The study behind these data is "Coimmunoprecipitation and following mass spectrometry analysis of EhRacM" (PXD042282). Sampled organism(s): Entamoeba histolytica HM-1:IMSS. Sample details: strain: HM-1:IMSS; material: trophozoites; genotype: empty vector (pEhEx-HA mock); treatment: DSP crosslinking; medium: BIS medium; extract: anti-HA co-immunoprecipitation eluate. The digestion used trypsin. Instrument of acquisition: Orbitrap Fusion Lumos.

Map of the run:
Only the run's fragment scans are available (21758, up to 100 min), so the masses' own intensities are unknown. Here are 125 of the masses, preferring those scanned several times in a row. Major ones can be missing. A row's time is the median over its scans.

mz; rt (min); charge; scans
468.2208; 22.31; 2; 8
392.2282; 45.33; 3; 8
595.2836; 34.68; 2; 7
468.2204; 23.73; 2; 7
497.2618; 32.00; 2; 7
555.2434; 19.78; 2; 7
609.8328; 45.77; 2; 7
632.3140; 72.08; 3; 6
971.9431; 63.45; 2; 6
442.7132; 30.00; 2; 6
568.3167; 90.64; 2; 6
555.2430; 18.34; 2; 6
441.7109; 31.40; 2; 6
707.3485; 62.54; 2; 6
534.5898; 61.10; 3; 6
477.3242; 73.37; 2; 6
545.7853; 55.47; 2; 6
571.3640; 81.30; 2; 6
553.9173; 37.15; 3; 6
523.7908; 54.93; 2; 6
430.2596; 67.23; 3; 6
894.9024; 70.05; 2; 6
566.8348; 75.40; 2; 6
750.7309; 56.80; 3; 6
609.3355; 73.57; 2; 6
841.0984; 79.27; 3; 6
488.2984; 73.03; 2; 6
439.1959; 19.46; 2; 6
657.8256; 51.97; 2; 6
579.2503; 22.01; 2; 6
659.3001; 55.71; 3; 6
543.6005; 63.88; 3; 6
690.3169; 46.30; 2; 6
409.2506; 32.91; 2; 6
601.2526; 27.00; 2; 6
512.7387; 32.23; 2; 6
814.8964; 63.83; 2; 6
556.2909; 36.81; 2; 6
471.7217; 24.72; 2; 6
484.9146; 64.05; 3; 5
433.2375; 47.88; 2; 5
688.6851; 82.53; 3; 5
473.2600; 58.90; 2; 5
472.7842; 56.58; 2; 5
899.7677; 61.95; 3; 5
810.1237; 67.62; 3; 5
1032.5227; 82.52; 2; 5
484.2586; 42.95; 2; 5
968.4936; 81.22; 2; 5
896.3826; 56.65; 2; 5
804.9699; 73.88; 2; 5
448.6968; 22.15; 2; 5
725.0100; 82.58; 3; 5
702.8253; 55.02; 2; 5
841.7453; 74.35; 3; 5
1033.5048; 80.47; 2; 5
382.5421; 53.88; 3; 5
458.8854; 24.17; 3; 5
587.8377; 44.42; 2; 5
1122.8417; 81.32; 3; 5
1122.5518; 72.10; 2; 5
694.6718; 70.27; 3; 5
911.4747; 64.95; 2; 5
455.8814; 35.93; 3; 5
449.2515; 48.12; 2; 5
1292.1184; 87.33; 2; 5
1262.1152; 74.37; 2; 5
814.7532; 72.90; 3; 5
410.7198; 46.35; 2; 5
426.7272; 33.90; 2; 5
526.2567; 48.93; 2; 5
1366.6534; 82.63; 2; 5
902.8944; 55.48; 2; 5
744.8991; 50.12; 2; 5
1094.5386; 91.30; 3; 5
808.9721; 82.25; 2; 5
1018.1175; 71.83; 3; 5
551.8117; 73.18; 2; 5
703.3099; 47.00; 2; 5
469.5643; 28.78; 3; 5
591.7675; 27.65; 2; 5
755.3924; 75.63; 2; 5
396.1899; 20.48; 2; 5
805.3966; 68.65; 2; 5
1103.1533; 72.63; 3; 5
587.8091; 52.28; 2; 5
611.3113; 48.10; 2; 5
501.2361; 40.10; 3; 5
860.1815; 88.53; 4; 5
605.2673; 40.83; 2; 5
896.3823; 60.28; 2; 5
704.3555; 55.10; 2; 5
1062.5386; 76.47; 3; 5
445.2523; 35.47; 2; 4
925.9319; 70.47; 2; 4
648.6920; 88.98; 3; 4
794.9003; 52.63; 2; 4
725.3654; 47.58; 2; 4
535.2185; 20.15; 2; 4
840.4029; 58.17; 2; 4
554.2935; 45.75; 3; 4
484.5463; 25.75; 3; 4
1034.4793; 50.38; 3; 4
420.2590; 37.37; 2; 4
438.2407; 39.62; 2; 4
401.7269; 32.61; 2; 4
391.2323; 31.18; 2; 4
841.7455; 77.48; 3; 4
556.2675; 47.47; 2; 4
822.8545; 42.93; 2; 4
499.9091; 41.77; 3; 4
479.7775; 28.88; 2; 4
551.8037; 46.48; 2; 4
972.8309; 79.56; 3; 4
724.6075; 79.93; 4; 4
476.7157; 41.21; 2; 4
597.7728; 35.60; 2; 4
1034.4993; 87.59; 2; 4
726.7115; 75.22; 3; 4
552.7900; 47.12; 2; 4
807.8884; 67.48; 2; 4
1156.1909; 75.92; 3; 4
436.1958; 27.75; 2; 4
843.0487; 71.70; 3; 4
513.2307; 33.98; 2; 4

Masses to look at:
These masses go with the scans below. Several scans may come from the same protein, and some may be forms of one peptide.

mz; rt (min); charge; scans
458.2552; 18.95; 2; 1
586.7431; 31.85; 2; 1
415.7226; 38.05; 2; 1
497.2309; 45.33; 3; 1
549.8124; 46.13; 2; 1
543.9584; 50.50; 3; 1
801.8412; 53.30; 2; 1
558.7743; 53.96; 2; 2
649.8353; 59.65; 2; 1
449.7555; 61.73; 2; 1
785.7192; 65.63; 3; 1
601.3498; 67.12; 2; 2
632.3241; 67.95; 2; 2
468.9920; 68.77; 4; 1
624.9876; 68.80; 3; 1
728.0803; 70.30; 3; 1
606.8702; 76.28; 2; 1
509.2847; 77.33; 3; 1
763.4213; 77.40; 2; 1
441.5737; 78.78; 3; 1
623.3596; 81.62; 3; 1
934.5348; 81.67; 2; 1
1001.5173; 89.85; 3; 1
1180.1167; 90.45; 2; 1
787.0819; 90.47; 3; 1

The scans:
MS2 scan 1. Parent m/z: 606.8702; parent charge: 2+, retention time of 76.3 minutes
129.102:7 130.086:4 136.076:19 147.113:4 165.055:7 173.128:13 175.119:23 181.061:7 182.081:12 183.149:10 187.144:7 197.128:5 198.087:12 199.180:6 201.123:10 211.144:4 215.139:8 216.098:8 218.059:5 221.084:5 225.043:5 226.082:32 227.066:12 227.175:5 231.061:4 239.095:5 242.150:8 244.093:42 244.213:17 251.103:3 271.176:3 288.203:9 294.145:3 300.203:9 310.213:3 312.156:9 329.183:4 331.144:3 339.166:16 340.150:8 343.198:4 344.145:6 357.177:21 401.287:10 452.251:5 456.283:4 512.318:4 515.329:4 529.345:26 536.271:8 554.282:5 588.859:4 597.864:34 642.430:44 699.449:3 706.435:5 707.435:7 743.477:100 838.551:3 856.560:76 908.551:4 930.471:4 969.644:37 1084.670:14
Candidates, best first: {"QDILTLQILR": "very strong"}
Source protein: phosphatidylinositol 3-kinase (EHI_095130, C4M4S6)
Identified fragments: y1 175.119; internal LT-28 187.144; internal LT-18 197.128; internal IL-28 199.180; internal LT 215.139; a2 216.098; b2-18 226.082; b2-17 227.066; internal IL 227.175; internal LQ 242.150; b2 244.093; y2-17 271.176; y2 288.203; a3 329.183; b3-18 339.166; b3-17 340.150; internal TLQ 343.198; b3 357.177; y3 401.287; b4-18 452.251; internal LTLQ 456.283; y4-17 512.318; y4 529.345; b5-17 554.282; precursor-18(2+) 597.864; y5 642.430; y6 743.477; y7-18 838.551; y7 856.560; y8 969.644; y9 1084.670

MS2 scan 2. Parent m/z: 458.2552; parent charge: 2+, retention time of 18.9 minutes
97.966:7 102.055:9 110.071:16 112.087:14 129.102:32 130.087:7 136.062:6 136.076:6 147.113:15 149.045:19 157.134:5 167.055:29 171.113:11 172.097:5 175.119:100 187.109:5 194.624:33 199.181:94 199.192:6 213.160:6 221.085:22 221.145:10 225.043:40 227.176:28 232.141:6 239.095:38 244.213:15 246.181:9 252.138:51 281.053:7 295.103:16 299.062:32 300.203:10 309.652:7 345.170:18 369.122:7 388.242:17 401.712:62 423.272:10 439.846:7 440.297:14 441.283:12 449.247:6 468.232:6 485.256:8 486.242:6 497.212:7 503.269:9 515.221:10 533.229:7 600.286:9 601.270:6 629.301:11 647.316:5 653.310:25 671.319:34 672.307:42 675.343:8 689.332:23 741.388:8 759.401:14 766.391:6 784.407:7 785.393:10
Candidates, best first: {"IIADDGRR": "very strong"}
Source protein: phosphatidylinositol 3-kinase (EHI_095130, C4M4S6)
Identified fragments: immonium R-17 112.087; y1 175.119; a2 199.181; b2 227.176; y4(2+) 252.138; y5(2+) 309.652; y6(2+) 345.170; y3 388.242; y7(2+) 401.712; precursor-18(2+) 449.247; y4-18 485.256; y4-17 486.242; y4 503.269; y5-18 600.286; y5-17 601.270; y6-18 671.319; y6-17 672.307; y6 689.332; b7 741.388; y7-18 784.407; y7-17 785.393

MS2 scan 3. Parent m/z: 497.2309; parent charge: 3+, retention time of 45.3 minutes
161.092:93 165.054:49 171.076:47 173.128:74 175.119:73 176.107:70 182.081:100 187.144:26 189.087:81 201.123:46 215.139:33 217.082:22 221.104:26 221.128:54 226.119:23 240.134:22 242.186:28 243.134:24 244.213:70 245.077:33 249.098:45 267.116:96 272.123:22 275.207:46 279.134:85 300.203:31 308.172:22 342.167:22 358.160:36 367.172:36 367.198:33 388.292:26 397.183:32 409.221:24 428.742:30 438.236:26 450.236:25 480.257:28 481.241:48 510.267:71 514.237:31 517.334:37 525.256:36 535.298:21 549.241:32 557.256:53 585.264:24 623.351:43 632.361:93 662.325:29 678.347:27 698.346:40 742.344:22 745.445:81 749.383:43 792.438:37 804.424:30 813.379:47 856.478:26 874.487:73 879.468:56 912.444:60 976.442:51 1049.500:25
Candidates, best first: {"FTQHYADLM[Oxidation]GYK": "strong"}
Source protein: phosphatidylinositol 3-kinase (EHI_095130, C4M4S6)
Identified fragments: a2 221.128; y3 367.198; y4-64 450.236; b4 514.237; y9-64(2+) 525.256; y9(2+) 557.256; y6-64 678.347; y6 742.344; y7-64 749.383; y7 813.379; y8-64 912.444; b8 976.442; y9-64 1049.500

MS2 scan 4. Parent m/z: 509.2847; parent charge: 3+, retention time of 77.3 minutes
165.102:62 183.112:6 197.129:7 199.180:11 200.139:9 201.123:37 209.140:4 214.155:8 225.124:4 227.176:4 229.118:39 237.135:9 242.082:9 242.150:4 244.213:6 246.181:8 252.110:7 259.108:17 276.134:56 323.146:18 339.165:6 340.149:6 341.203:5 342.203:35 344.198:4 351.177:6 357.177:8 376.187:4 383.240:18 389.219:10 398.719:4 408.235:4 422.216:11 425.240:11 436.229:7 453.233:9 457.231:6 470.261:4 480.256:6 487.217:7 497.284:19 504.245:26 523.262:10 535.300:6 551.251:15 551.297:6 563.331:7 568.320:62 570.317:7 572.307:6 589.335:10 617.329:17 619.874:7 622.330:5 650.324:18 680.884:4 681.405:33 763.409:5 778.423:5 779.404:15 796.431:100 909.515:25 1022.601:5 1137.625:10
Candidates, best first: {"FQLDLIDIANHVK": "very strong"}
Source protein: phosphatidylinositol 3-kinase (EHI_095130, C4M4S6)
Identified fragments: internal LI-28 199.180; internal LD-28 201.123; internal HV-28 209.140; internal QL-28 214.155; internal LI 227.176; internal LD 229.118; internal HV 237.135; internal QL 242.150; y2 246.181; internal NH 252.110; b2-17 259.108; b2 276.134; internal ANH 323.146; y6(2+) 341.203; internal LDL 342.203; internal NHV 351.177; internal QLD 357.177; y3 383.240; b3 389.219; y7(2+) 398.719; internal ANHV 422.216; internal IANH 436.229; internal DLID 457.231; internal QLDL 470.261; y4-17 480.256; b4-17 487.217; y4 497.284; b4 504.245; y5-17 551.297; y5 568.320; a5 589.335; b5 617.329; y12-18(2+) 680.884; y6 681.405; y7-18 778.423; y7-17 779.404; y7 796.431; y8 909.515; y9 1022.601; y10 1137.625

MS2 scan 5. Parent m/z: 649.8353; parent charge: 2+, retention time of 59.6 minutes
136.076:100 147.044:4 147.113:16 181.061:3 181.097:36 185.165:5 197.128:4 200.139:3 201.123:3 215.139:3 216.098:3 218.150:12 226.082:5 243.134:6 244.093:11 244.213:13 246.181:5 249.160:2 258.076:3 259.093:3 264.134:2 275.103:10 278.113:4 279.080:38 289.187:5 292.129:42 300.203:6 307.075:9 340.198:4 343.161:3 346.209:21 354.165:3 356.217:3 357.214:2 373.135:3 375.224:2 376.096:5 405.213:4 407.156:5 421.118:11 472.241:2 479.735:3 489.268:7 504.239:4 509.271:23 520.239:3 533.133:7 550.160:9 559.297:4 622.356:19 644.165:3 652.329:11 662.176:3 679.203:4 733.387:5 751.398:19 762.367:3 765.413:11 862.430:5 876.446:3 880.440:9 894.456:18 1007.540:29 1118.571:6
Candidates, best first: {"YQIELYNEVK": "very strong"}
Source protein: phosphatidylinositol 3-kinase (EHI_095130, C4M4S6)
Identified fragments: immonium Y 136.076; y1 147.113; internal IE-28 215.139; internal NE-28 216.098; internal NE-18 226.082; internal IE 243.134; internal NE 244.093; y2 246.181; a2 264.134; b2-17 275.103; internal YN 278.113; b2 292.129; internal NEV 343.161; internal IEL 356.217; y3-18 357.214; y3 375.224; b3 405.213; internal YNE 407.156; y4-17 472.241; y4 489.268; internal ELYN 520.239; y9-18(2+) 559.297; y5 652.329; y6 765.413; y7-18 876.446; y7 894.456; y8 1007.540; y9-17 1118.571

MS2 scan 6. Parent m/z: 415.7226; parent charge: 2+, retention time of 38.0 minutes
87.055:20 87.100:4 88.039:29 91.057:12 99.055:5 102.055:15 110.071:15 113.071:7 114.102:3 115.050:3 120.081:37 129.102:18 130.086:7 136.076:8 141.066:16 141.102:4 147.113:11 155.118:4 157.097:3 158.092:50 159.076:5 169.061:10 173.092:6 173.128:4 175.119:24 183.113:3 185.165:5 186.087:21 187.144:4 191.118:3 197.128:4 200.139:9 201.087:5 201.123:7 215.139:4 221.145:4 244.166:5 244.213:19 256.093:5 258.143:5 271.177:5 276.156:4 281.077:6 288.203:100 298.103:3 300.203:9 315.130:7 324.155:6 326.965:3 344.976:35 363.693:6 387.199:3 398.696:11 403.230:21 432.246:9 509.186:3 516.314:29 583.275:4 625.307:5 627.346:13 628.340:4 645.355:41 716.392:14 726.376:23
Candidates, best first: {"NAELDIR": "very strong"}
Source protein: phosphatidylinositol 3-kinase (EHI_095130, C4M4S6)
Identified fragments: a1 87.055; immonium D 88.039; immonium E 102.055; a2 158.092; b2-17 169.061; internal AE-28 173.092; y1 175.119; b2 186.087; internal AE 201.087; y2-17 271.177; y2 288.203; b3-17 298.103; b3 315.130; y3 403.230; y4 516.314; y5-18 627.346; y5 645.355; y6 716.392

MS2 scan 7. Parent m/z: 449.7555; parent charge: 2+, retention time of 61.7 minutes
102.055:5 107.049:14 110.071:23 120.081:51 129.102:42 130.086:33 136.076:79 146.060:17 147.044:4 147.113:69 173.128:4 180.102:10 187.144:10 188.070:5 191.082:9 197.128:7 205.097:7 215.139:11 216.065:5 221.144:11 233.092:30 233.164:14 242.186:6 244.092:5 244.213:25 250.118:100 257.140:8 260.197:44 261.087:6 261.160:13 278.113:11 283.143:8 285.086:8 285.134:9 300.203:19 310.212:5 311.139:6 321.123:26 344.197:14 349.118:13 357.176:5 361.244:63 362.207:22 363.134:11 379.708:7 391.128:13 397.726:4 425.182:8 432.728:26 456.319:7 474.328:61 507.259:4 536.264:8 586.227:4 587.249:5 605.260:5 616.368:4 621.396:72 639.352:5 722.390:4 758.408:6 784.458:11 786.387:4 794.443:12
Candidates, best first: {"NYFITLK": "very strong"}
Source protein: phosphatidylinositol 3-kinase (EHI_095130, C4M4S6)
Identified fragments: immonium F 120.081; y1-18 129.102; y1-17 130.086; immonium Y 136.076; y1 147.113; internal IT-28 187.144; internal IT-18 197.128; internal IT 215.139; internal FI-28 233.164; y2-18 242.186; a2 250.118; y2 260.197; b2-17 261.087; internal FI 261.160; b2 278.113; internal YF-28 283.143; internal YF 311.139; internal FIT-18 344.197; y3 361.244; internal FIT 362.207; b3 425.182; y4-18 456.319; y4 474.328; y5 621.396; y6 784.458

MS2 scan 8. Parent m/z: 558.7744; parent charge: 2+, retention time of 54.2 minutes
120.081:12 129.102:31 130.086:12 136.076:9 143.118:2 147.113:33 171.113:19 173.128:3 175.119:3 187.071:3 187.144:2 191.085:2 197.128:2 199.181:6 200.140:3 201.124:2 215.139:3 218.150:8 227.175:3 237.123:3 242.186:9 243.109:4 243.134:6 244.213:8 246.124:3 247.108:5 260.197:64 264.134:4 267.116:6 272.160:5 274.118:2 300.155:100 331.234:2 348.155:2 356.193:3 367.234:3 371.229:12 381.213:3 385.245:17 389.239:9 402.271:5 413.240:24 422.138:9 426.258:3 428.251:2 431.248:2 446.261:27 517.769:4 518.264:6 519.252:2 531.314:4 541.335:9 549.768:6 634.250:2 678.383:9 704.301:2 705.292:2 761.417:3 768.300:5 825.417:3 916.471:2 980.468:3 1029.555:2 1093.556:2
Candidates, best first: {"QYM[Oxidation]FEALAK": "very strong"}
Source protein: phosphatidylinositol 3-kinase (EHI_095130, C4M4S6)
Identified fragments: immonium F 120.081; y1-18 129.102; y1-17 130.086; immonium Y 136.076; y1 147.113; y2-18 200.140; y2-17 201.124; y2 218.150; a2 264.134; b2-18 274.118; y3 331.234; internal FEA 348.155; y4-17 385.245; y4 402.271; b3-17 422.138; y5 531.314; precursor-18(2+) 549.768; y6 678.383; y7-64 761.417; b6-18 768.300; y7 825.417

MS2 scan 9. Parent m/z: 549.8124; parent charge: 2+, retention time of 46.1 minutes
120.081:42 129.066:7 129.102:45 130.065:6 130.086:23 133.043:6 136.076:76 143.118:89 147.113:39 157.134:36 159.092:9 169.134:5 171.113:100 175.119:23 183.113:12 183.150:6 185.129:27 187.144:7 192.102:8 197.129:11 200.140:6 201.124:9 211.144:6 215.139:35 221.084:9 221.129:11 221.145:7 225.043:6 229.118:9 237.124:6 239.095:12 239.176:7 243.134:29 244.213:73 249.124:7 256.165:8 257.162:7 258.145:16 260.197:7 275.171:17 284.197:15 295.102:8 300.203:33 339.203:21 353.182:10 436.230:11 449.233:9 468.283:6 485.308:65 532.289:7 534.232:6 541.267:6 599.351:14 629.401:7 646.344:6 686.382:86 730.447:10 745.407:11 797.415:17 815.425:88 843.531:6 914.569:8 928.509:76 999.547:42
Candidates, best first: {"VALESNPLQK": "very strong"}
Source protein: phosphatidylinositol 3-kinase (EHI_095130, C4M4S6)
Identified fragments: y1-18 129.102; y1-17 130.086; a2 143.118; y1 147.113; internal AL-28 157.134; b2 171.113; internal PL-28 183.150; internal AL 185.129; internal PL 211.144; internal LE-28 215.139; internal LE 243.134; y2-18 257.162; y2-17 258.145; y2 275.171; b3 284.197; internal PLQ 339.203; y4-17 468.283; y4 485.308; y5 599.351; y6 686.382; y7-18 797.415; y7 815.425; y8 928.509; y9 999.547

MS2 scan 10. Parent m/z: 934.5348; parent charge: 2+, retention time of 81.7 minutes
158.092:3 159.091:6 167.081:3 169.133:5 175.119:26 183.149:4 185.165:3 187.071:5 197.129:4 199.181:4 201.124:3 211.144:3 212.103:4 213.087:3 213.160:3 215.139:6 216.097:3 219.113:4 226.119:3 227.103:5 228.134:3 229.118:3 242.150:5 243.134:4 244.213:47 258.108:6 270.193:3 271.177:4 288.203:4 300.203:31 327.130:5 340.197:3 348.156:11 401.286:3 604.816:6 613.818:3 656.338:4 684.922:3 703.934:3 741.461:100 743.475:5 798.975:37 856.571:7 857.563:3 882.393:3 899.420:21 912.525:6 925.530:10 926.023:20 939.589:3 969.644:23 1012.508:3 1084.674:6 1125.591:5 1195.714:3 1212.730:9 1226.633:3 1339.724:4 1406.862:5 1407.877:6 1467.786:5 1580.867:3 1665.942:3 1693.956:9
Against scan 1, this peptide measures about 655.33 Da heavier. Shared peaks include that scan's y1, y2, y3, y6, y7, y8 and y9. Moved by the same mass: that scan's b2 to 899.420 (b8 here), b3 to 1012.508 (b9 here).
Candidates, best first: {"VGDDLRQDILTLQILR": "very strong"}
Source protein: phosphatidylinositol 3-kinase (EHI_095130, C4M4S6)
Identified fragments: y1-17 158.092; y1 175.119; internal LT-18 197.129; internal DL-28 201.124; internal LT 215.139; internal DL 229.118; internal LQ 242.150; y2-18 270.193; y2-17 271.177; y2 288.203; y3 401.286; b11-18(2+) 604.816; b11(2+) 613.818; b6 656.338; y11(2+) 684.922; y12(2+) 741.461; y6 743.475; y13(2+) 798.975; y7 856.571; b8-17 882.393; b8 899.420; precursor-18(2+) 925.530; precursor-17(2+) 926.023; y8 969.644; b9 1012.508; y9 1084.674; b10 1125.591; y10-17 1195.714; y10 1212.730; b11 1226.633; b12 1339.724; b13 1467.786; b14 1580.867; b15 1693.956

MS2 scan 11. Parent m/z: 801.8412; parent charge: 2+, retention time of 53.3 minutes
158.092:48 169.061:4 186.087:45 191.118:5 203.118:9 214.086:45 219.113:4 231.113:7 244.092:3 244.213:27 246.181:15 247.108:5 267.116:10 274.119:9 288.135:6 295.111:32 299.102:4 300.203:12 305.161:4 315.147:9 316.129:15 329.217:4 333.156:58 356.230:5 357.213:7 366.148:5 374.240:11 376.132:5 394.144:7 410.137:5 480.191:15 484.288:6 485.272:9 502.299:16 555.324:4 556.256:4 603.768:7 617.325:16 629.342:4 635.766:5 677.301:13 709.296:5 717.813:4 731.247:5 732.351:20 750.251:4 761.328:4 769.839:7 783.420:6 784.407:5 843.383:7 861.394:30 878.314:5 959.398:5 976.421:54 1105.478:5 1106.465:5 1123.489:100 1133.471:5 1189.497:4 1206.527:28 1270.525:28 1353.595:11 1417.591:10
Candidates, best first: {"NAFM[Oxidation]FDEDDQQVK": "very strong"}
Source protein: phosphatidylinositol 3-kinase (EHI_095130, C4M4S6)
Identified fragments: a2 158.092; b2-17 169.061; b2 186.087; internal AF-28 191.118; internal AF 219.113; internal DQ 244.092; y2 246.181; internal FM[Oxidation]-28 267.116; internal FM[Oxidation] 295.111; a3 305.161; b3-18 315.147; b3-17 316.129; b3 333.156; y3-18 356.230; y3-17 357.213; internal AFM[Oxidation] 366.148; y3 374.240; internal M[Oxidation]FD 410.137; b4 480.191; y4-18 484.288; y4-17 485.272; y4 502.299; y10-64(2+) 603.768; y5 617.325; y10(2+) 635.766; y11-64(2+) 677.301; y11(2+) 709.296; y6 732.351; precursor-64(2+) 769.839; y7-18 843.383; y7 861.394; y8-17 959.398; y8 976.421; y9-18 1105.478; y9-17 1106.465; y9 1123.489; y10-64 1206.527; y10 1270.525; y11-64 1353.595; y11 1417.591

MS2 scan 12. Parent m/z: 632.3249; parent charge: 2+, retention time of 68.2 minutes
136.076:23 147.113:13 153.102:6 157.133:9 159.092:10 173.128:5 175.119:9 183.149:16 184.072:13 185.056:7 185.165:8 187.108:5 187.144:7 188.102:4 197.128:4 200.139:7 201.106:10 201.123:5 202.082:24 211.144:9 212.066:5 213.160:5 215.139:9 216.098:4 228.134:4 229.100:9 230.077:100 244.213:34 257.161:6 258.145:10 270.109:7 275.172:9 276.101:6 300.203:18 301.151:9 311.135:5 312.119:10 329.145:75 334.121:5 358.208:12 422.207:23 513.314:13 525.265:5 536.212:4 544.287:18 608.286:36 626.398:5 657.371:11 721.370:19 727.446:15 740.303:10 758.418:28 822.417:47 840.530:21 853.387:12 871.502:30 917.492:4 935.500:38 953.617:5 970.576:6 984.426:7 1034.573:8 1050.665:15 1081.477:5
Candidates, best first: {"NDVLTLWM[Oxidation]QK": "very strong"}
Source protein: phosphatidylinositol 3-kinase (EHI_095130, C4M4S6)
Identified fragments: y1 147.113; immonium W 159.092; internal VL-28 185.165; internal LT-28 187.144; internal LT-18 197.128; a2 202.082; b2-18 212.066; internal VL 213.160; internal LT 215.139; b2 230.077; y2-18 257.161; y2-17 258.145; y2 275.172; internal M[Oxidation]Q 276.101; a3 301.151; b3-18 311.135; b3-17 312.119; b3 329.145; internal WM[Oxidation] 334.121; y3-64 358.208; y3 422.207; b5-18 525.265; y4-64 544.287; y4 608.286; y5-64 657.371; y5 721.370; y6-64 758.418; y6 822.417; y7-64 871.502; y7-18 917.492; y7 935.500; y8-64 970.576; y8 1034.573

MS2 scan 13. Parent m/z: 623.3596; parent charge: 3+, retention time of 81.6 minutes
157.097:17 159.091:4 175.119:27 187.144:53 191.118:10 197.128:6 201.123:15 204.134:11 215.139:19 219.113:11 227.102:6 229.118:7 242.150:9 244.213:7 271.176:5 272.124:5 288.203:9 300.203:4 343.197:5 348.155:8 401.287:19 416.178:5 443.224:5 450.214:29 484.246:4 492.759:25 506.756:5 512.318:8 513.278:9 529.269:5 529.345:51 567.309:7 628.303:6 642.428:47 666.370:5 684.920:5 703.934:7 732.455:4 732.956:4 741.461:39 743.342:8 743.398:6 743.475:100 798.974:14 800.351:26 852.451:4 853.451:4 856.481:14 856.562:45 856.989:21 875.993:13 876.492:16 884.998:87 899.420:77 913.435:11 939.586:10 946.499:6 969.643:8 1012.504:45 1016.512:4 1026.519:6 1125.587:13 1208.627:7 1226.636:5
The same neutral mass as scan 10, in a different charge state and at about the same time. Recurring here: that scan's y2, y3, y6, y7, y8, y11(2+), y12(2+) and y13(2+).
Candidates, best first: {"VGDDLRQDILTLQILR": "very strong"}
Source protein: phosphatidylinositol 3-kinase (EHI_095130, C4M4S6)
Identified fragments: b2 157.097; y1 175.119; internal LT-28 187.144; internal LT-18 197.128; internal DL-28 201.123; internal LT 215.139; internal DL 229.118; internal LQ 242.150; y2-17 271.176; b3 272.124; y2 288.203; internal TLQ 343.197; y3 401.287; b8(2+) 450.214; b9(2+) 506.756; y4-17 512.318; internal DLRQ 513.278; y4 529.345; y5 642.428; y11(2+) 684.920; y12-18(2+) 732.455; y12-18(2+)+i 732.956; y12(2+) 741.461; y6 743.475; y13(2+) 798.974; y14(2+) 856.481; y7 856.562; y14(2+)+i 856.989; y15-18(2+) 875.993; y15-17(2+) 876.492; y15(2+) 884.998; b8 899.420; y8 969.643; b9 1012.504; b10 1125.587; b11-18 1208.627; b11 1226.636

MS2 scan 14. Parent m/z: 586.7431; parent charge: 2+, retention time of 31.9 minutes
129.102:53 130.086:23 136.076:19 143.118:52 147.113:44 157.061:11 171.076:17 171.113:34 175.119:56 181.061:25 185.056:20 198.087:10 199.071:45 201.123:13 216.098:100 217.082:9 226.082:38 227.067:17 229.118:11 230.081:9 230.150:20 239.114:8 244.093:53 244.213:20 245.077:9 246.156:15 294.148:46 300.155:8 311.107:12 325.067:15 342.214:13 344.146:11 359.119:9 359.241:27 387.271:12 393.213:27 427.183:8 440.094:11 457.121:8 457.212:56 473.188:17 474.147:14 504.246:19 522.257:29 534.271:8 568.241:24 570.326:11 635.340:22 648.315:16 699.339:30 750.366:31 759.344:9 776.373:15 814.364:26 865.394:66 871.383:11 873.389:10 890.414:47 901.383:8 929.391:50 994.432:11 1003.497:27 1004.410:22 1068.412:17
Candidates, best first: {"NEDDIEYM[Oxidation]K": "very strong"}
Source protein: phosphatidylinositol 3-kinase (EHI_095130, C4M4S6)
Identified fragments: y1-18 129.102; y1-17 130.086; immonium Y 136.076; y1 147.113; a2 216.098; b2-18 226.082; b2-17 227.067; y2-64 230.150; b2 244.093; y2 294.148; internal DDI 344.146; b3 359.119; y3-64 393.213; b4-17 457.121; y3 457.212; internal EDDI 473.188; b4 474.147; y4-64 522.257; y4-18 568.241; y5-64 635.340; y5 699.339; y6-64 750.366; y6 814.364; y7-64 865.394; y7 929.391; y8-64 994.432
Likely co-fragmented peptide: AVINQNNC[Carbamidomethyl]IK/2 at m/z 587.31, with b2 171.113; y4 534.271; y5 648.315; y6 776.373; y7 890.414; y8 1003.497

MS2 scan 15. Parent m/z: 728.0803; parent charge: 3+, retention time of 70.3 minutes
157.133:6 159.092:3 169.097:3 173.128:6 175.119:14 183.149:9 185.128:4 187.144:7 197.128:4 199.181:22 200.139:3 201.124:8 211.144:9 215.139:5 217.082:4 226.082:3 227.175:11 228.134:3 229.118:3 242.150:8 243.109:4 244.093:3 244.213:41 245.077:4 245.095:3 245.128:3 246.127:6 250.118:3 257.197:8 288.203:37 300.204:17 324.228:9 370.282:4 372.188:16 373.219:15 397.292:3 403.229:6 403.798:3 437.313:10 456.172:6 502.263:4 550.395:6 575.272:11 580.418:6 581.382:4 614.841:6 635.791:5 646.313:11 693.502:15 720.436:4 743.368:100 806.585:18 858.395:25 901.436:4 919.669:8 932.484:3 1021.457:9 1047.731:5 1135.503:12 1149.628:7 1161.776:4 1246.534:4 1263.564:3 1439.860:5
Candidates, best first: {"KKPLLLILQNYDPAGDDIR": "very strong"}
Source protein: phosphatidylinositol 3-kinase (EHI_095130, C4M4S6)
Identified fragments: internal PA 169.097; y1 175.119; internal PL-28 183.149; internal LL-28 199.181; internal DI-28 201.124; internal PL 211.144; internal LL 227.175; internal DI 229.118; internal LQ 242.150; internal QN 243.109; internal AGD 244.093; b2 257.197; y2 288.203; internal PLL 324.228; y7(2+) 372.188; y3 403.229; b7(2+) 403.798; internal PLLL 437.313; internal PAGDD 456.172; internal PLLLI 550.395; y5 575.272; b5 580.418; y6 646.313; b6 693.502; b12(2+) 720.436; y7 743.368; b7 806.585; y8 858.395; b8 919.669; y9 1021.457; b9 1047.731; y10 1135.503; b10 1161.776; y11-17 1246.534; y11 1263.564; b12 1439.860

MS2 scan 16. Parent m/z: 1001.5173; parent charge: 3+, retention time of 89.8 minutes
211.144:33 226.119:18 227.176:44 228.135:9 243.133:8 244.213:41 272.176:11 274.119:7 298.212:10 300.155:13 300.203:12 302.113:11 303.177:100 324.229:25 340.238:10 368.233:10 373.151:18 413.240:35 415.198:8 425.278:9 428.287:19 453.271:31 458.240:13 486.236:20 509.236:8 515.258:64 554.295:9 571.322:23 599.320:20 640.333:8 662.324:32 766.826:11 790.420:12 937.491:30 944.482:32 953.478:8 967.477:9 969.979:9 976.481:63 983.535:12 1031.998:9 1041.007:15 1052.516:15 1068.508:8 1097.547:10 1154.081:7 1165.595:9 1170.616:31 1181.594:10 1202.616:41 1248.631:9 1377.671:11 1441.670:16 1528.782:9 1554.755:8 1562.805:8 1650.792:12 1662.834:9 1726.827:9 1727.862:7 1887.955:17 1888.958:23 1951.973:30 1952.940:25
Candidates, best first: {"LLADWPLLEPQTAIEM[Oxidation]LDFKFPDQR": "very strong"}
Source protein: phosphatidylinositol 3-kinase (EHI_095130, C4M4S6)
Identified fragments: internal PL 211.144; internal PQ 226.119; b2 227.176; internal LE 243.133; internal DW-28 274.119; b3 298.212; internal LAD 300.155; internal DW 302.113; y2 303.177; internal PLL 324.229; internal ADW 373.151; b4 413.240; internal PLLE 453.271; internal LADW 486.236; y4 515.258; a5 571.322; b5 599.320; internal PQTAIE 640.333; y5 662.324; y6 790.420; y7 937.491; y16-64(2+) 944.482; y16-18(2+) 967.477; y16(2+) 976.481; y17-18(2+) 1031.998; y17(2+) 1041.007; y8 1052.516; y18(2+) 1097.547; y19(2+) 1154.081; y9 1165.595; y20-64(2+) 1170.616; y20(2+) 1202.616; y10-64 1248.631; y11-64 1377.671; y11 1441.670; y12 1554.755; y14 1726.827; y16-64 1887.955; y16-64+i 1888.958; y16 1951.973

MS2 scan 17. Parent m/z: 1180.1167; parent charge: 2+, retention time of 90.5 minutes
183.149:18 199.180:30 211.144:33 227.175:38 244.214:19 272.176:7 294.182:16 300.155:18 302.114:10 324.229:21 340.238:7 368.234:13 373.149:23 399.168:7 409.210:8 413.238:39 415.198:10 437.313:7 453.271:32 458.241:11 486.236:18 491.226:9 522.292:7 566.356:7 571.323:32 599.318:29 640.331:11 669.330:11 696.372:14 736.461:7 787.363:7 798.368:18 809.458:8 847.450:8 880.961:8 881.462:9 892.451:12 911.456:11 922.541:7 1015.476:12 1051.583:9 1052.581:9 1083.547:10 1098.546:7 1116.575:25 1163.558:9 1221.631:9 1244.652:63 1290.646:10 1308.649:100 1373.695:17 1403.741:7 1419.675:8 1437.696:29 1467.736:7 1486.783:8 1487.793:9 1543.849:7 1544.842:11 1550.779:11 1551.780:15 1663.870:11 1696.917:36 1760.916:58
Against scan 16, the neutral mass is about 643.31 Da lighter. Shared peaks include that scan's b2, b4 and b5. Moved by the same mass: scan 16's y7 to 294.182 (y2 here), y8 to 409.210 (y3 here), y9 to 522.292 (y4 here), y11 to 798.368 (y6 here), y12 to 911.456 (y7 here).
Candidates, best first: {"LLADWPLLEPQTAIEM[Oxidation]LDFK": "very strong"}
Source protein: phosphatidylinositol 3-kinase (EHI_095130, C4M4S6)
Identified fragments: internal PL-28 183.149; a2 199.180; internal PL 211.144; b2 227.175; y2 294.182; internal LAD 300.155; internal DW 302.114; internal PLL 324.229; internal ADW 373.149; internal DWP 399.168; y3 409.210; b4 413.238; internal PLLE 453.271; internal LADW 486.236; y4 522.292; a5 571.323; b5 599.318; internal PQTAIE 640.331; y5 669.330; b6 696.372; y6 798.368; b7 809.458; y15(2+) 880.961; y15(2+)+i 881.462; y7 911.456; b8 922.541; b9 1051.583; b9+i 1052.581; y9 1083.547; y11-64 1244.652; y11-18 1290.646; y11 1308.649; y12-64 1373.695; y12-18 1419.675; y12 1437.696; y13-64 1486.783; y13-64+i 1487.793; b14-18 1543.849; b14-17 1544.842; y13 1550.779; y13+i 1551.780; y14 1663.870; y15-64 1696.917; y15 1760.916

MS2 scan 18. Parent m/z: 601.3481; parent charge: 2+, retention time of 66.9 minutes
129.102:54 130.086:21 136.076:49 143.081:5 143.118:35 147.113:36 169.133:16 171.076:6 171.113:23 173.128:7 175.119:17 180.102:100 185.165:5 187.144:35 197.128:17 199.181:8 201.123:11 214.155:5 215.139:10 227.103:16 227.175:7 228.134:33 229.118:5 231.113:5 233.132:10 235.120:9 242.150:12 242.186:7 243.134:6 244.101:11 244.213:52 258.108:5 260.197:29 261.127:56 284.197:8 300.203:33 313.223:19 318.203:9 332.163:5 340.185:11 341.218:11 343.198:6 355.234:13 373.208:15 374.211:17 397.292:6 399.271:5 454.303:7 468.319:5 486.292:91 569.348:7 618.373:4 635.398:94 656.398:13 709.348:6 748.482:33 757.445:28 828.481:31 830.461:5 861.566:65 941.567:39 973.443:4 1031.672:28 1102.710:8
Candidates, best first: {"LM[Oxidation]LATGIPELK": "very strong"}
Source protein: phosphatidylinositol 3-kinase (EHI_095130, C4M4S6)
Identified fragments: y1-18 129.102; y1-17 130.086; y1 147.113; b2-64 197.128; a2 233.132; y2-18 242.186; y2 260.197; b2 261.127; internal M[Oxidation]LA 332.163; internal IPE 340.185; internal LATG 343.198; b3 374.211; y4 486.292; precursor-64(2+) 569.348; y6 656.398; y7 757.445; y8 828.481; y9 941.567
Likely co-fragmented peptide: VAGILLPHIIR/2 at m/z 601.39, with b2 171.113; y1 175.119; b3 228.134; b4 341.218; b5 454.303; y5 635.398; y6 748.482; y7 861.566; y9 1031.672; y10 1102.710

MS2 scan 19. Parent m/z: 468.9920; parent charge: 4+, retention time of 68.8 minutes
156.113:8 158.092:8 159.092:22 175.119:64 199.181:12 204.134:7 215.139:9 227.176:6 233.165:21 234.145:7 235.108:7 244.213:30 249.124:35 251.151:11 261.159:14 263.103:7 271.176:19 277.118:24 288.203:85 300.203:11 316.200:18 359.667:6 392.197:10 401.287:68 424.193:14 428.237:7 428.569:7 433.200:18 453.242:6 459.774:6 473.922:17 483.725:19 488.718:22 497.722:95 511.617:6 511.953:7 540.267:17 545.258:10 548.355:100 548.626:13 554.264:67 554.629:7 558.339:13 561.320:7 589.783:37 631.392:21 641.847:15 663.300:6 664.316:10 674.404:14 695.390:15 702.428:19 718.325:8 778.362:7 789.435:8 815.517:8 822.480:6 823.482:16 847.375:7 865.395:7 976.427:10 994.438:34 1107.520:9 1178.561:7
Candidates, best first: {"FELHHNSELAM[Oxidation]FLLR": "very strong"}
Source protein: phosphatidylinositol 3-kinase (EHI_095130, C4M4S6)
Identified fragments: y1-17 158.092; y1 175.119; internal LL-28 199.181; internal LL 227.176; internal FL-28 233.165; a2 249.124; internal LH 251.151; internal FL 261.159; y2-17 271.176; b2 277.118; y2 288.203; y3 401.287; b7-18(2+) 424.193; b7(2+) 433.200; b8-18(2+) 488.718; b8(2+) 497.722; b9-18(2+) 545.258; y4 548.355; b9(2+) 554.264; b10(2+) 589.783; y5-64 631.392; b11(2+) 663.300; b5 664.316; y5 695.390; y6-64 702.428; b6 778.362; y7-64 815.517; b7 865.395; b8-18 976.427; b8 994.438; b9 1107.520; b10 1178.561

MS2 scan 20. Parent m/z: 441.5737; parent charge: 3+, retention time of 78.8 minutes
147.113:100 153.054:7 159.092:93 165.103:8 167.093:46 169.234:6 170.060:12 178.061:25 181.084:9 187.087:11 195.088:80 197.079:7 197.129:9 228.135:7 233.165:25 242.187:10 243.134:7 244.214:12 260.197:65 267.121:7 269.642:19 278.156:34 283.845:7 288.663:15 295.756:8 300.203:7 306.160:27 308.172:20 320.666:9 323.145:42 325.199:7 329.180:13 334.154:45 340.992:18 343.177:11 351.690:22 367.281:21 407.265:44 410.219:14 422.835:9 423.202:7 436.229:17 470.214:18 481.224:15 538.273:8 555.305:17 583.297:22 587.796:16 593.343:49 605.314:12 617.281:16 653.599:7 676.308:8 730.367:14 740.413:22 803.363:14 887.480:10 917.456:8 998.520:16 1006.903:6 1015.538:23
Candidates, best first: {"IGHQFFWFLK": "very strong"}
Source protein: phosphatidylinositol 3-kinase (EHI_095130, C4M4S6)
Identified fragments: y1 147.113; immonium W 159.092; internal GH-28 167.093; internal GH 195.088; y2-18 242.187; y2 260.197; y4-17(2+) 288.663; internal FW-28 306.160; b3 308.172; internal GHQ 323.145; internal FW 334.154; y3 407.265; internal QFF 423.202; b4 436.229; internal GHQF 470.214; internal FFW 481.224; a5 555.305; b5 583.297; y4 593.343; y9(2+) 605.314; b6 730.367; y5 740.413; y6 887.480; y7-17 998.520; y7 1015.538

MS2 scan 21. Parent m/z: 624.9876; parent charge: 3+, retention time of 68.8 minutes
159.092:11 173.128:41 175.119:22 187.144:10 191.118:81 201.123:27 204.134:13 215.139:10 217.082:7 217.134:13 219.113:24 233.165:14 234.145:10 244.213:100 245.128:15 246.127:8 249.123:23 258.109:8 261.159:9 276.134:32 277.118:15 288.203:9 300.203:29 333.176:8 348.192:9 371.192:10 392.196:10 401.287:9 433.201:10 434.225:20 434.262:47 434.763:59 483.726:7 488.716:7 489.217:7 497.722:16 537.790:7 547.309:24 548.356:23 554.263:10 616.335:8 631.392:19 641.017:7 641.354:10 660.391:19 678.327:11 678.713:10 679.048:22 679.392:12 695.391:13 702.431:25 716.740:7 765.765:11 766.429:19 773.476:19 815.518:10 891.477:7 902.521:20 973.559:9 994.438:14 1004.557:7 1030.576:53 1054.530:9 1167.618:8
Same neutral mass as scan 19, in a different charge state and at about the same time. Recurring here: scan 19's b8, b8(2+), b9(2+), y1, y2, y3, y4 and y5.
Candidates, best first: {"FELHHNSELAM[Oxidation]FLLR": "very strong"}
Source protein: phosphatidylinositol 3-kinase (EHI_095130, C4M4S6)
Identified fragments: y1 175.119; a2 249.123; b2 277.118; y2 288.203; y3 401.287; b7(2+) 433.201; b8-18(2+) 488.716; b8-18(2+)+i 489.217; b8(2+) 497.722; y4 548.356; b9(2+) 554.263; y5-64 631.392; y5 695.391; y6-64 702.431; y6 766.429; y7-64 815.518; b8 994.438
Likely co-fragmented peptide: AFGAELILTEGK/2 at m/z 624.85, with y2 204.134; b2 219.113; b3 276.134; y3 333.176; y4 434.225; y5 547.309; y6 660.391; y7 773.476; y8 902.521; y9 973.559; y10 1030.576

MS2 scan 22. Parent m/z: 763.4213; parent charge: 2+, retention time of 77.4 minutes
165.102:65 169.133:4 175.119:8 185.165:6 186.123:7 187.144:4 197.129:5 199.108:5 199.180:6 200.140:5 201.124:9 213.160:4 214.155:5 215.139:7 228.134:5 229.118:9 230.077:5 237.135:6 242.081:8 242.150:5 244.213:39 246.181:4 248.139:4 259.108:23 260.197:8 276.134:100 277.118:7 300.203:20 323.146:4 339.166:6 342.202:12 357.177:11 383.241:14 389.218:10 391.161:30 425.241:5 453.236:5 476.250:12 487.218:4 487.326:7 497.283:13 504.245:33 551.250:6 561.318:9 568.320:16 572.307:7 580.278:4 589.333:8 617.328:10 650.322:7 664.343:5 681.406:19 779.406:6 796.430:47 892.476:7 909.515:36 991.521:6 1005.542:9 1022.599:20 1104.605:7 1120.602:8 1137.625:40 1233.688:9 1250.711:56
The same neutral mass as scan 4, at another charge and at about the same time. Recurring here: that scan's y3, y4, y5, y6, y7, y8, y9 and y10.
Candidates, best first: {"FQLDLIDIANHVK": "very strong"}
Source protein: phosphatidylinositol 3-kinase (EHI_095130, C4M4S6)
Identified fragments: internal LD-28 201.124; internal QL-28 214.155; internal LD 229.118; internal HV 237.135; internal QL 242.150; y2 246.181; a2 248.139; b2-17 259.108; b2 276.134; internal ANH 323.146; internal LDL 342.202; internal QLD 357.177; y3 383.241; b3 389.218; a4 476.250; b4-17 487.218; y4 497.283; b4 504.245; y5 568.320; a5 589.333; b5 617.328; y6 681.406; y7-17 779.406; y7 796.430; y8 909.515; y9 1022.599; y10-17 1120.602; y10 1137.625; y11-17 1233.688; y11 1250.711

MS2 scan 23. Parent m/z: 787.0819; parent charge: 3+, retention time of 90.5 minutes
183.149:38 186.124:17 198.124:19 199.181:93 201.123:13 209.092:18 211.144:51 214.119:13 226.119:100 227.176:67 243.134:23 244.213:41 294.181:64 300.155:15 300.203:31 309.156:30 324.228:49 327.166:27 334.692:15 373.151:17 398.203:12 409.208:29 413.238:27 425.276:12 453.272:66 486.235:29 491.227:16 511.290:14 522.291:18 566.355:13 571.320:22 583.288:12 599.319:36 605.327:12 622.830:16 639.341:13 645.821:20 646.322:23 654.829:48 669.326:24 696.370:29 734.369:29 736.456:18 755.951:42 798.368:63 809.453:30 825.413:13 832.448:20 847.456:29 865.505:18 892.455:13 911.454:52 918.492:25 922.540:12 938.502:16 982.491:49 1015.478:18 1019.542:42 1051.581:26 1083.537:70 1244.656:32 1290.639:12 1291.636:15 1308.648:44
Same neutral mass as scan 17, at another charge and at about the same time. Recurring here: scan 17's y2, y3, y4, y5, y6, y7, y9 and y11.
Candidates, best first: {"LLADWPLLEPQTAIEM[Oxidation]LDFK": "very strong"}
Source protein: phosphatidylinositol 3-kinase (EHI_095130, C4M4S6)
Identified fragments: internal PL-28 183.149; internal PQ-28 198.124; a2 199.181; internal PL 211.144; internal PQ 226.119; b2 227.176; internal LE 243.134; y2 294.181; internal LAD 300.155; internal PQT-18 309.156; internal PLL 324.228; internal PQT 327.166; internal ADW 373.151; internal PQTA 398.203; y3 409.208; b4 413.238; internal PLLE 453.272; internal LADW 486.235; internal PQTAI 511.290; y4 522.291; a5 571.320; b5 599.319; y5-64 605.327; y11-64(2+) 622.830; y11-18(2+) 645.821; y11-18(2+)+i 646.322; y11(2+) 654.829; y5 669.326; b6 696.370; y6-64 734.369; y6 798.368; b7 809.453; y7-64 847.456; y7 911.454; y8-64 918.492; b8 922.540; y8 982.491; y9-64 1019.542; b9 1051.581; y9 1083.537; y11-64 1244.656; y11-18 1290.639; y11-18+i 1291.636; y11 1308.648

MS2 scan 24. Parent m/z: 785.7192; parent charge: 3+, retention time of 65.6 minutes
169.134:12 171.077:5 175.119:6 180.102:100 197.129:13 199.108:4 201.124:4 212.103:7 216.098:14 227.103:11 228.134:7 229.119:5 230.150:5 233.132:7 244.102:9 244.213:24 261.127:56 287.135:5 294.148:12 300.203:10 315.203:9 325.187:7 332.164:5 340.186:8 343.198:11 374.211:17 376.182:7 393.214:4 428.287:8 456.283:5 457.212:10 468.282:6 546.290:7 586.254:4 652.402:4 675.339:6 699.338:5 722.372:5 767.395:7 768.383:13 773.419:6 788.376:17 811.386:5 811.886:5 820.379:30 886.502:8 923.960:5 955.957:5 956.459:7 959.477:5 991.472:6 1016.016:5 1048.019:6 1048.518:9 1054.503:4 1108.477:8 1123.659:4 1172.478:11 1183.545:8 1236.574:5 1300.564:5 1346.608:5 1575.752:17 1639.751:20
Against scan 18, the neutral mass is about 1153.45 Da heavier. Recurring here: that scan's b2 and b3. Moved by the same mass: that scan's y1 to 1300.564 (y10 here), y4 to 1639.751 (y13 here).
Candidates, best first: {"LM[Oxidation]LATGIPELKNEDDIEYM[Oxidation]K": "very strong"}
Source protein: phosphatidylinositol 3-kinase (EHI_095130, C4M4S6)
Identified fragments: b2-64 197.129; y2-64 230.150; a2 233.132; b2 261.127; y2 294.148; internal M[Oxidation]LA 332.164; internal IPE 340.186; internal LATG 343.198; b3 374.211; y3-64 393.214; y3 457.212; internal PELK 468.282; b5 546.290; y4 586.254; b7-64 652.402; y5 699.338; y13-64(2+) 788.376; y13(2+) 820.379; y16-64(2+) 923.960; y16(2+) 955.957; y16(2+)+i 956.459; y17-64(2+) 959.477; y17(2+) 991.472; y18-64(2+) 1016.016; y18(2+) 1048.019; y18(2+)+i 1048.518; y9-64 1108.477; y9 1172.478; y10-64 1236.574; y10 1300.564; y13-64 1575.752; y13 1639.751

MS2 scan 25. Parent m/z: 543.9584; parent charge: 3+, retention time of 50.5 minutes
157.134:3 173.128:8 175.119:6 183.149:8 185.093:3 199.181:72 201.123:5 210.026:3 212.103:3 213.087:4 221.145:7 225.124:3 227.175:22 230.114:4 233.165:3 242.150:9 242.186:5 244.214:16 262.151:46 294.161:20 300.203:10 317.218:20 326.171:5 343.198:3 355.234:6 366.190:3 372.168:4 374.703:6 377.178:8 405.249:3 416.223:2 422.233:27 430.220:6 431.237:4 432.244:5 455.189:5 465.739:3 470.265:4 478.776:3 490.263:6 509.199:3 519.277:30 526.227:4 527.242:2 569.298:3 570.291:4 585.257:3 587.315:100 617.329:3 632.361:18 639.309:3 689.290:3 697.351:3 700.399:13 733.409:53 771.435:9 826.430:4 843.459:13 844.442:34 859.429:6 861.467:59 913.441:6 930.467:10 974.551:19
Candidates, best first: {"LKYPDNQALPIDSR": "very strong"}
Source protein: phosphatidylinositol 3-kinase (EHI_095130, C4M4S6)
Identified fragments: y1 175.119; b2 242.186; y2 262.151; y5(2+) 294.161; internal PID 326.171; b6(2+) 366.190; y3 377.178; b3 405.249; b7(2+) 430.220; internal PDNQ 455.189; b8(2+) 465.739; y4 490.263; internal PDNQA 526.227; y5-18 569.298; y5-17 570.291; y5 587.315; b5 617.329; internal PDNQAL 639.309; y6 700.399; y7 771.435; b7 859.429; b8-17 913.441; b8 930.467
Likely co-fragmented peptide: ILQTISDGIK/2 at m/z 544.32, with b2 227.175; y3 317.218; b3 355.234; y4 432.244; y5 519.277; y6 632.361; y7 733.409; y8 861.467; y9 974.551

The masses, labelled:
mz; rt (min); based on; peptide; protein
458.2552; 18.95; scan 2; IIADDGRR; phosphatidylinositol 3-kinase (C4M4S6)
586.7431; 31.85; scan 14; NEDDIEYM[Oxidation]K; phosphatidylinositol 3-kinase (C4M4S6)
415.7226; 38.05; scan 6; NAELDIR; phosphatidylinositol 3-kinase (C4M4S6)
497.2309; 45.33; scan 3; FTQHYADLM[Oxidation]GYK; phosphatidylinositol 3-kinase (C4M4S6)
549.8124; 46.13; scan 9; VALESNPLQK; phosphatidylinositol 3-kinase (C4M4S6)
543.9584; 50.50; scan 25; LKYPDNQALPIDSR; phosphatidylinositol 3-kinase (C4M4S6)
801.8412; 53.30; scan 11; NAFM[Oxidation]FDEDDQQVK; phosphatidylinositol 3-kinase (C4M4S6)
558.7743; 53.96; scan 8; QYM[Oxidation]FEALAK; phosphatidylinositol 3-kinase (C4M4S6)
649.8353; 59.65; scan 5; YQIELYNEVK; phosphatidylinositol 3-kinase (C4M4S6)
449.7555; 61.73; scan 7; NYFITLK; phosphatidylinositol 3-kinase (C4M4S6)
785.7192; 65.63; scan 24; LM[Oxidation]LATGIPELKNEDDIEYM[Oxidation]K; phosphatidylinositol 3-kinase (C4M4S6)
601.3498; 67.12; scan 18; LM[Oxidation]LATGIPELK; phosphatidylinositol 3-kinase (C4M4S6)
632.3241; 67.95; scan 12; NDVLTLWM[Oxidation]QK; phosphatidylinositol 3-kinase (C4M4S6)
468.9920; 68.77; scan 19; FELHHNSELAM[Oxidation]FLLR; phosphatidylinositol 3-kinase (C4M4S6)
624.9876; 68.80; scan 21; FELHHNSELAM[Oxidation]FLLR; phosphatidylinositol 3-kinase (C4M4S6)
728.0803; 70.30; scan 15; KKPLLLILQNYDPAGDDIR; phosphatidylinositol 3-kinase (C4M4S6)
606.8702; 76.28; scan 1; QDILTLQILR; phosphatidylinositol 3-kinase (C4M4S6)
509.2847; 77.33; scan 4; FQLDLIDIANHVK; phosphatidylinositol 3-kinase (C4M4S6)
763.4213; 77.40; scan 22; FQLDLIDIANHVK; phosphatidylinositol 3-kinase (C4M4S6)
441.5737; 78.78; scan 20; IGHQFFWFLK; phosphatidylinositol 3-kinase (C4M4S6)
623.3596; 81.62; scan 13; VGDDLRQDILTLQILR; phosphatidylinositol 3-kinase (C4M4S6)
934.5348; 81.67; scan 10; VGDDLRQDILTLQILR; phosphatidylinositol 3-kinase (C4M4S6)
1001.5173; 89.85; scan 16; LLADWPLLEPQTAIEM[Oxidation]LDFKFPDQR; phosphatidylinositol 3-kinase (C4M4S6)
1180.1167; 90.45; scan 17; LLADWPLLEPQTAIEM[Oxidation]LDFK; phosphatidylinositol 3-kinase (C4M4S6)
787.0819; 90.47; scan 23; LLADWPLLEPQTAIEM[Oxidation]LDFK; phosphatidylinositol 3-kinase (C4M4S6)

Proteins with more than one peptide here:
- Scans 1, 2, 3, 4, 5, 6, 7, 8, 9, 10, 11, 12, 13, 14, 15, 16, 17, 18, 19, 20, 21, 22, 23, 24 and 25: 21 peptides of phosphatidylinositol 3-kinase (EHI_095130, C4M4S6). These scans cover residues 392-398, 600-609, 654-678, 708-722, 731-740, 766-788, 798-820, 838-856, 861-876, 884-890, 918-925, 931-940, 1017-1028 and 1063-1095 of its 1124 residues.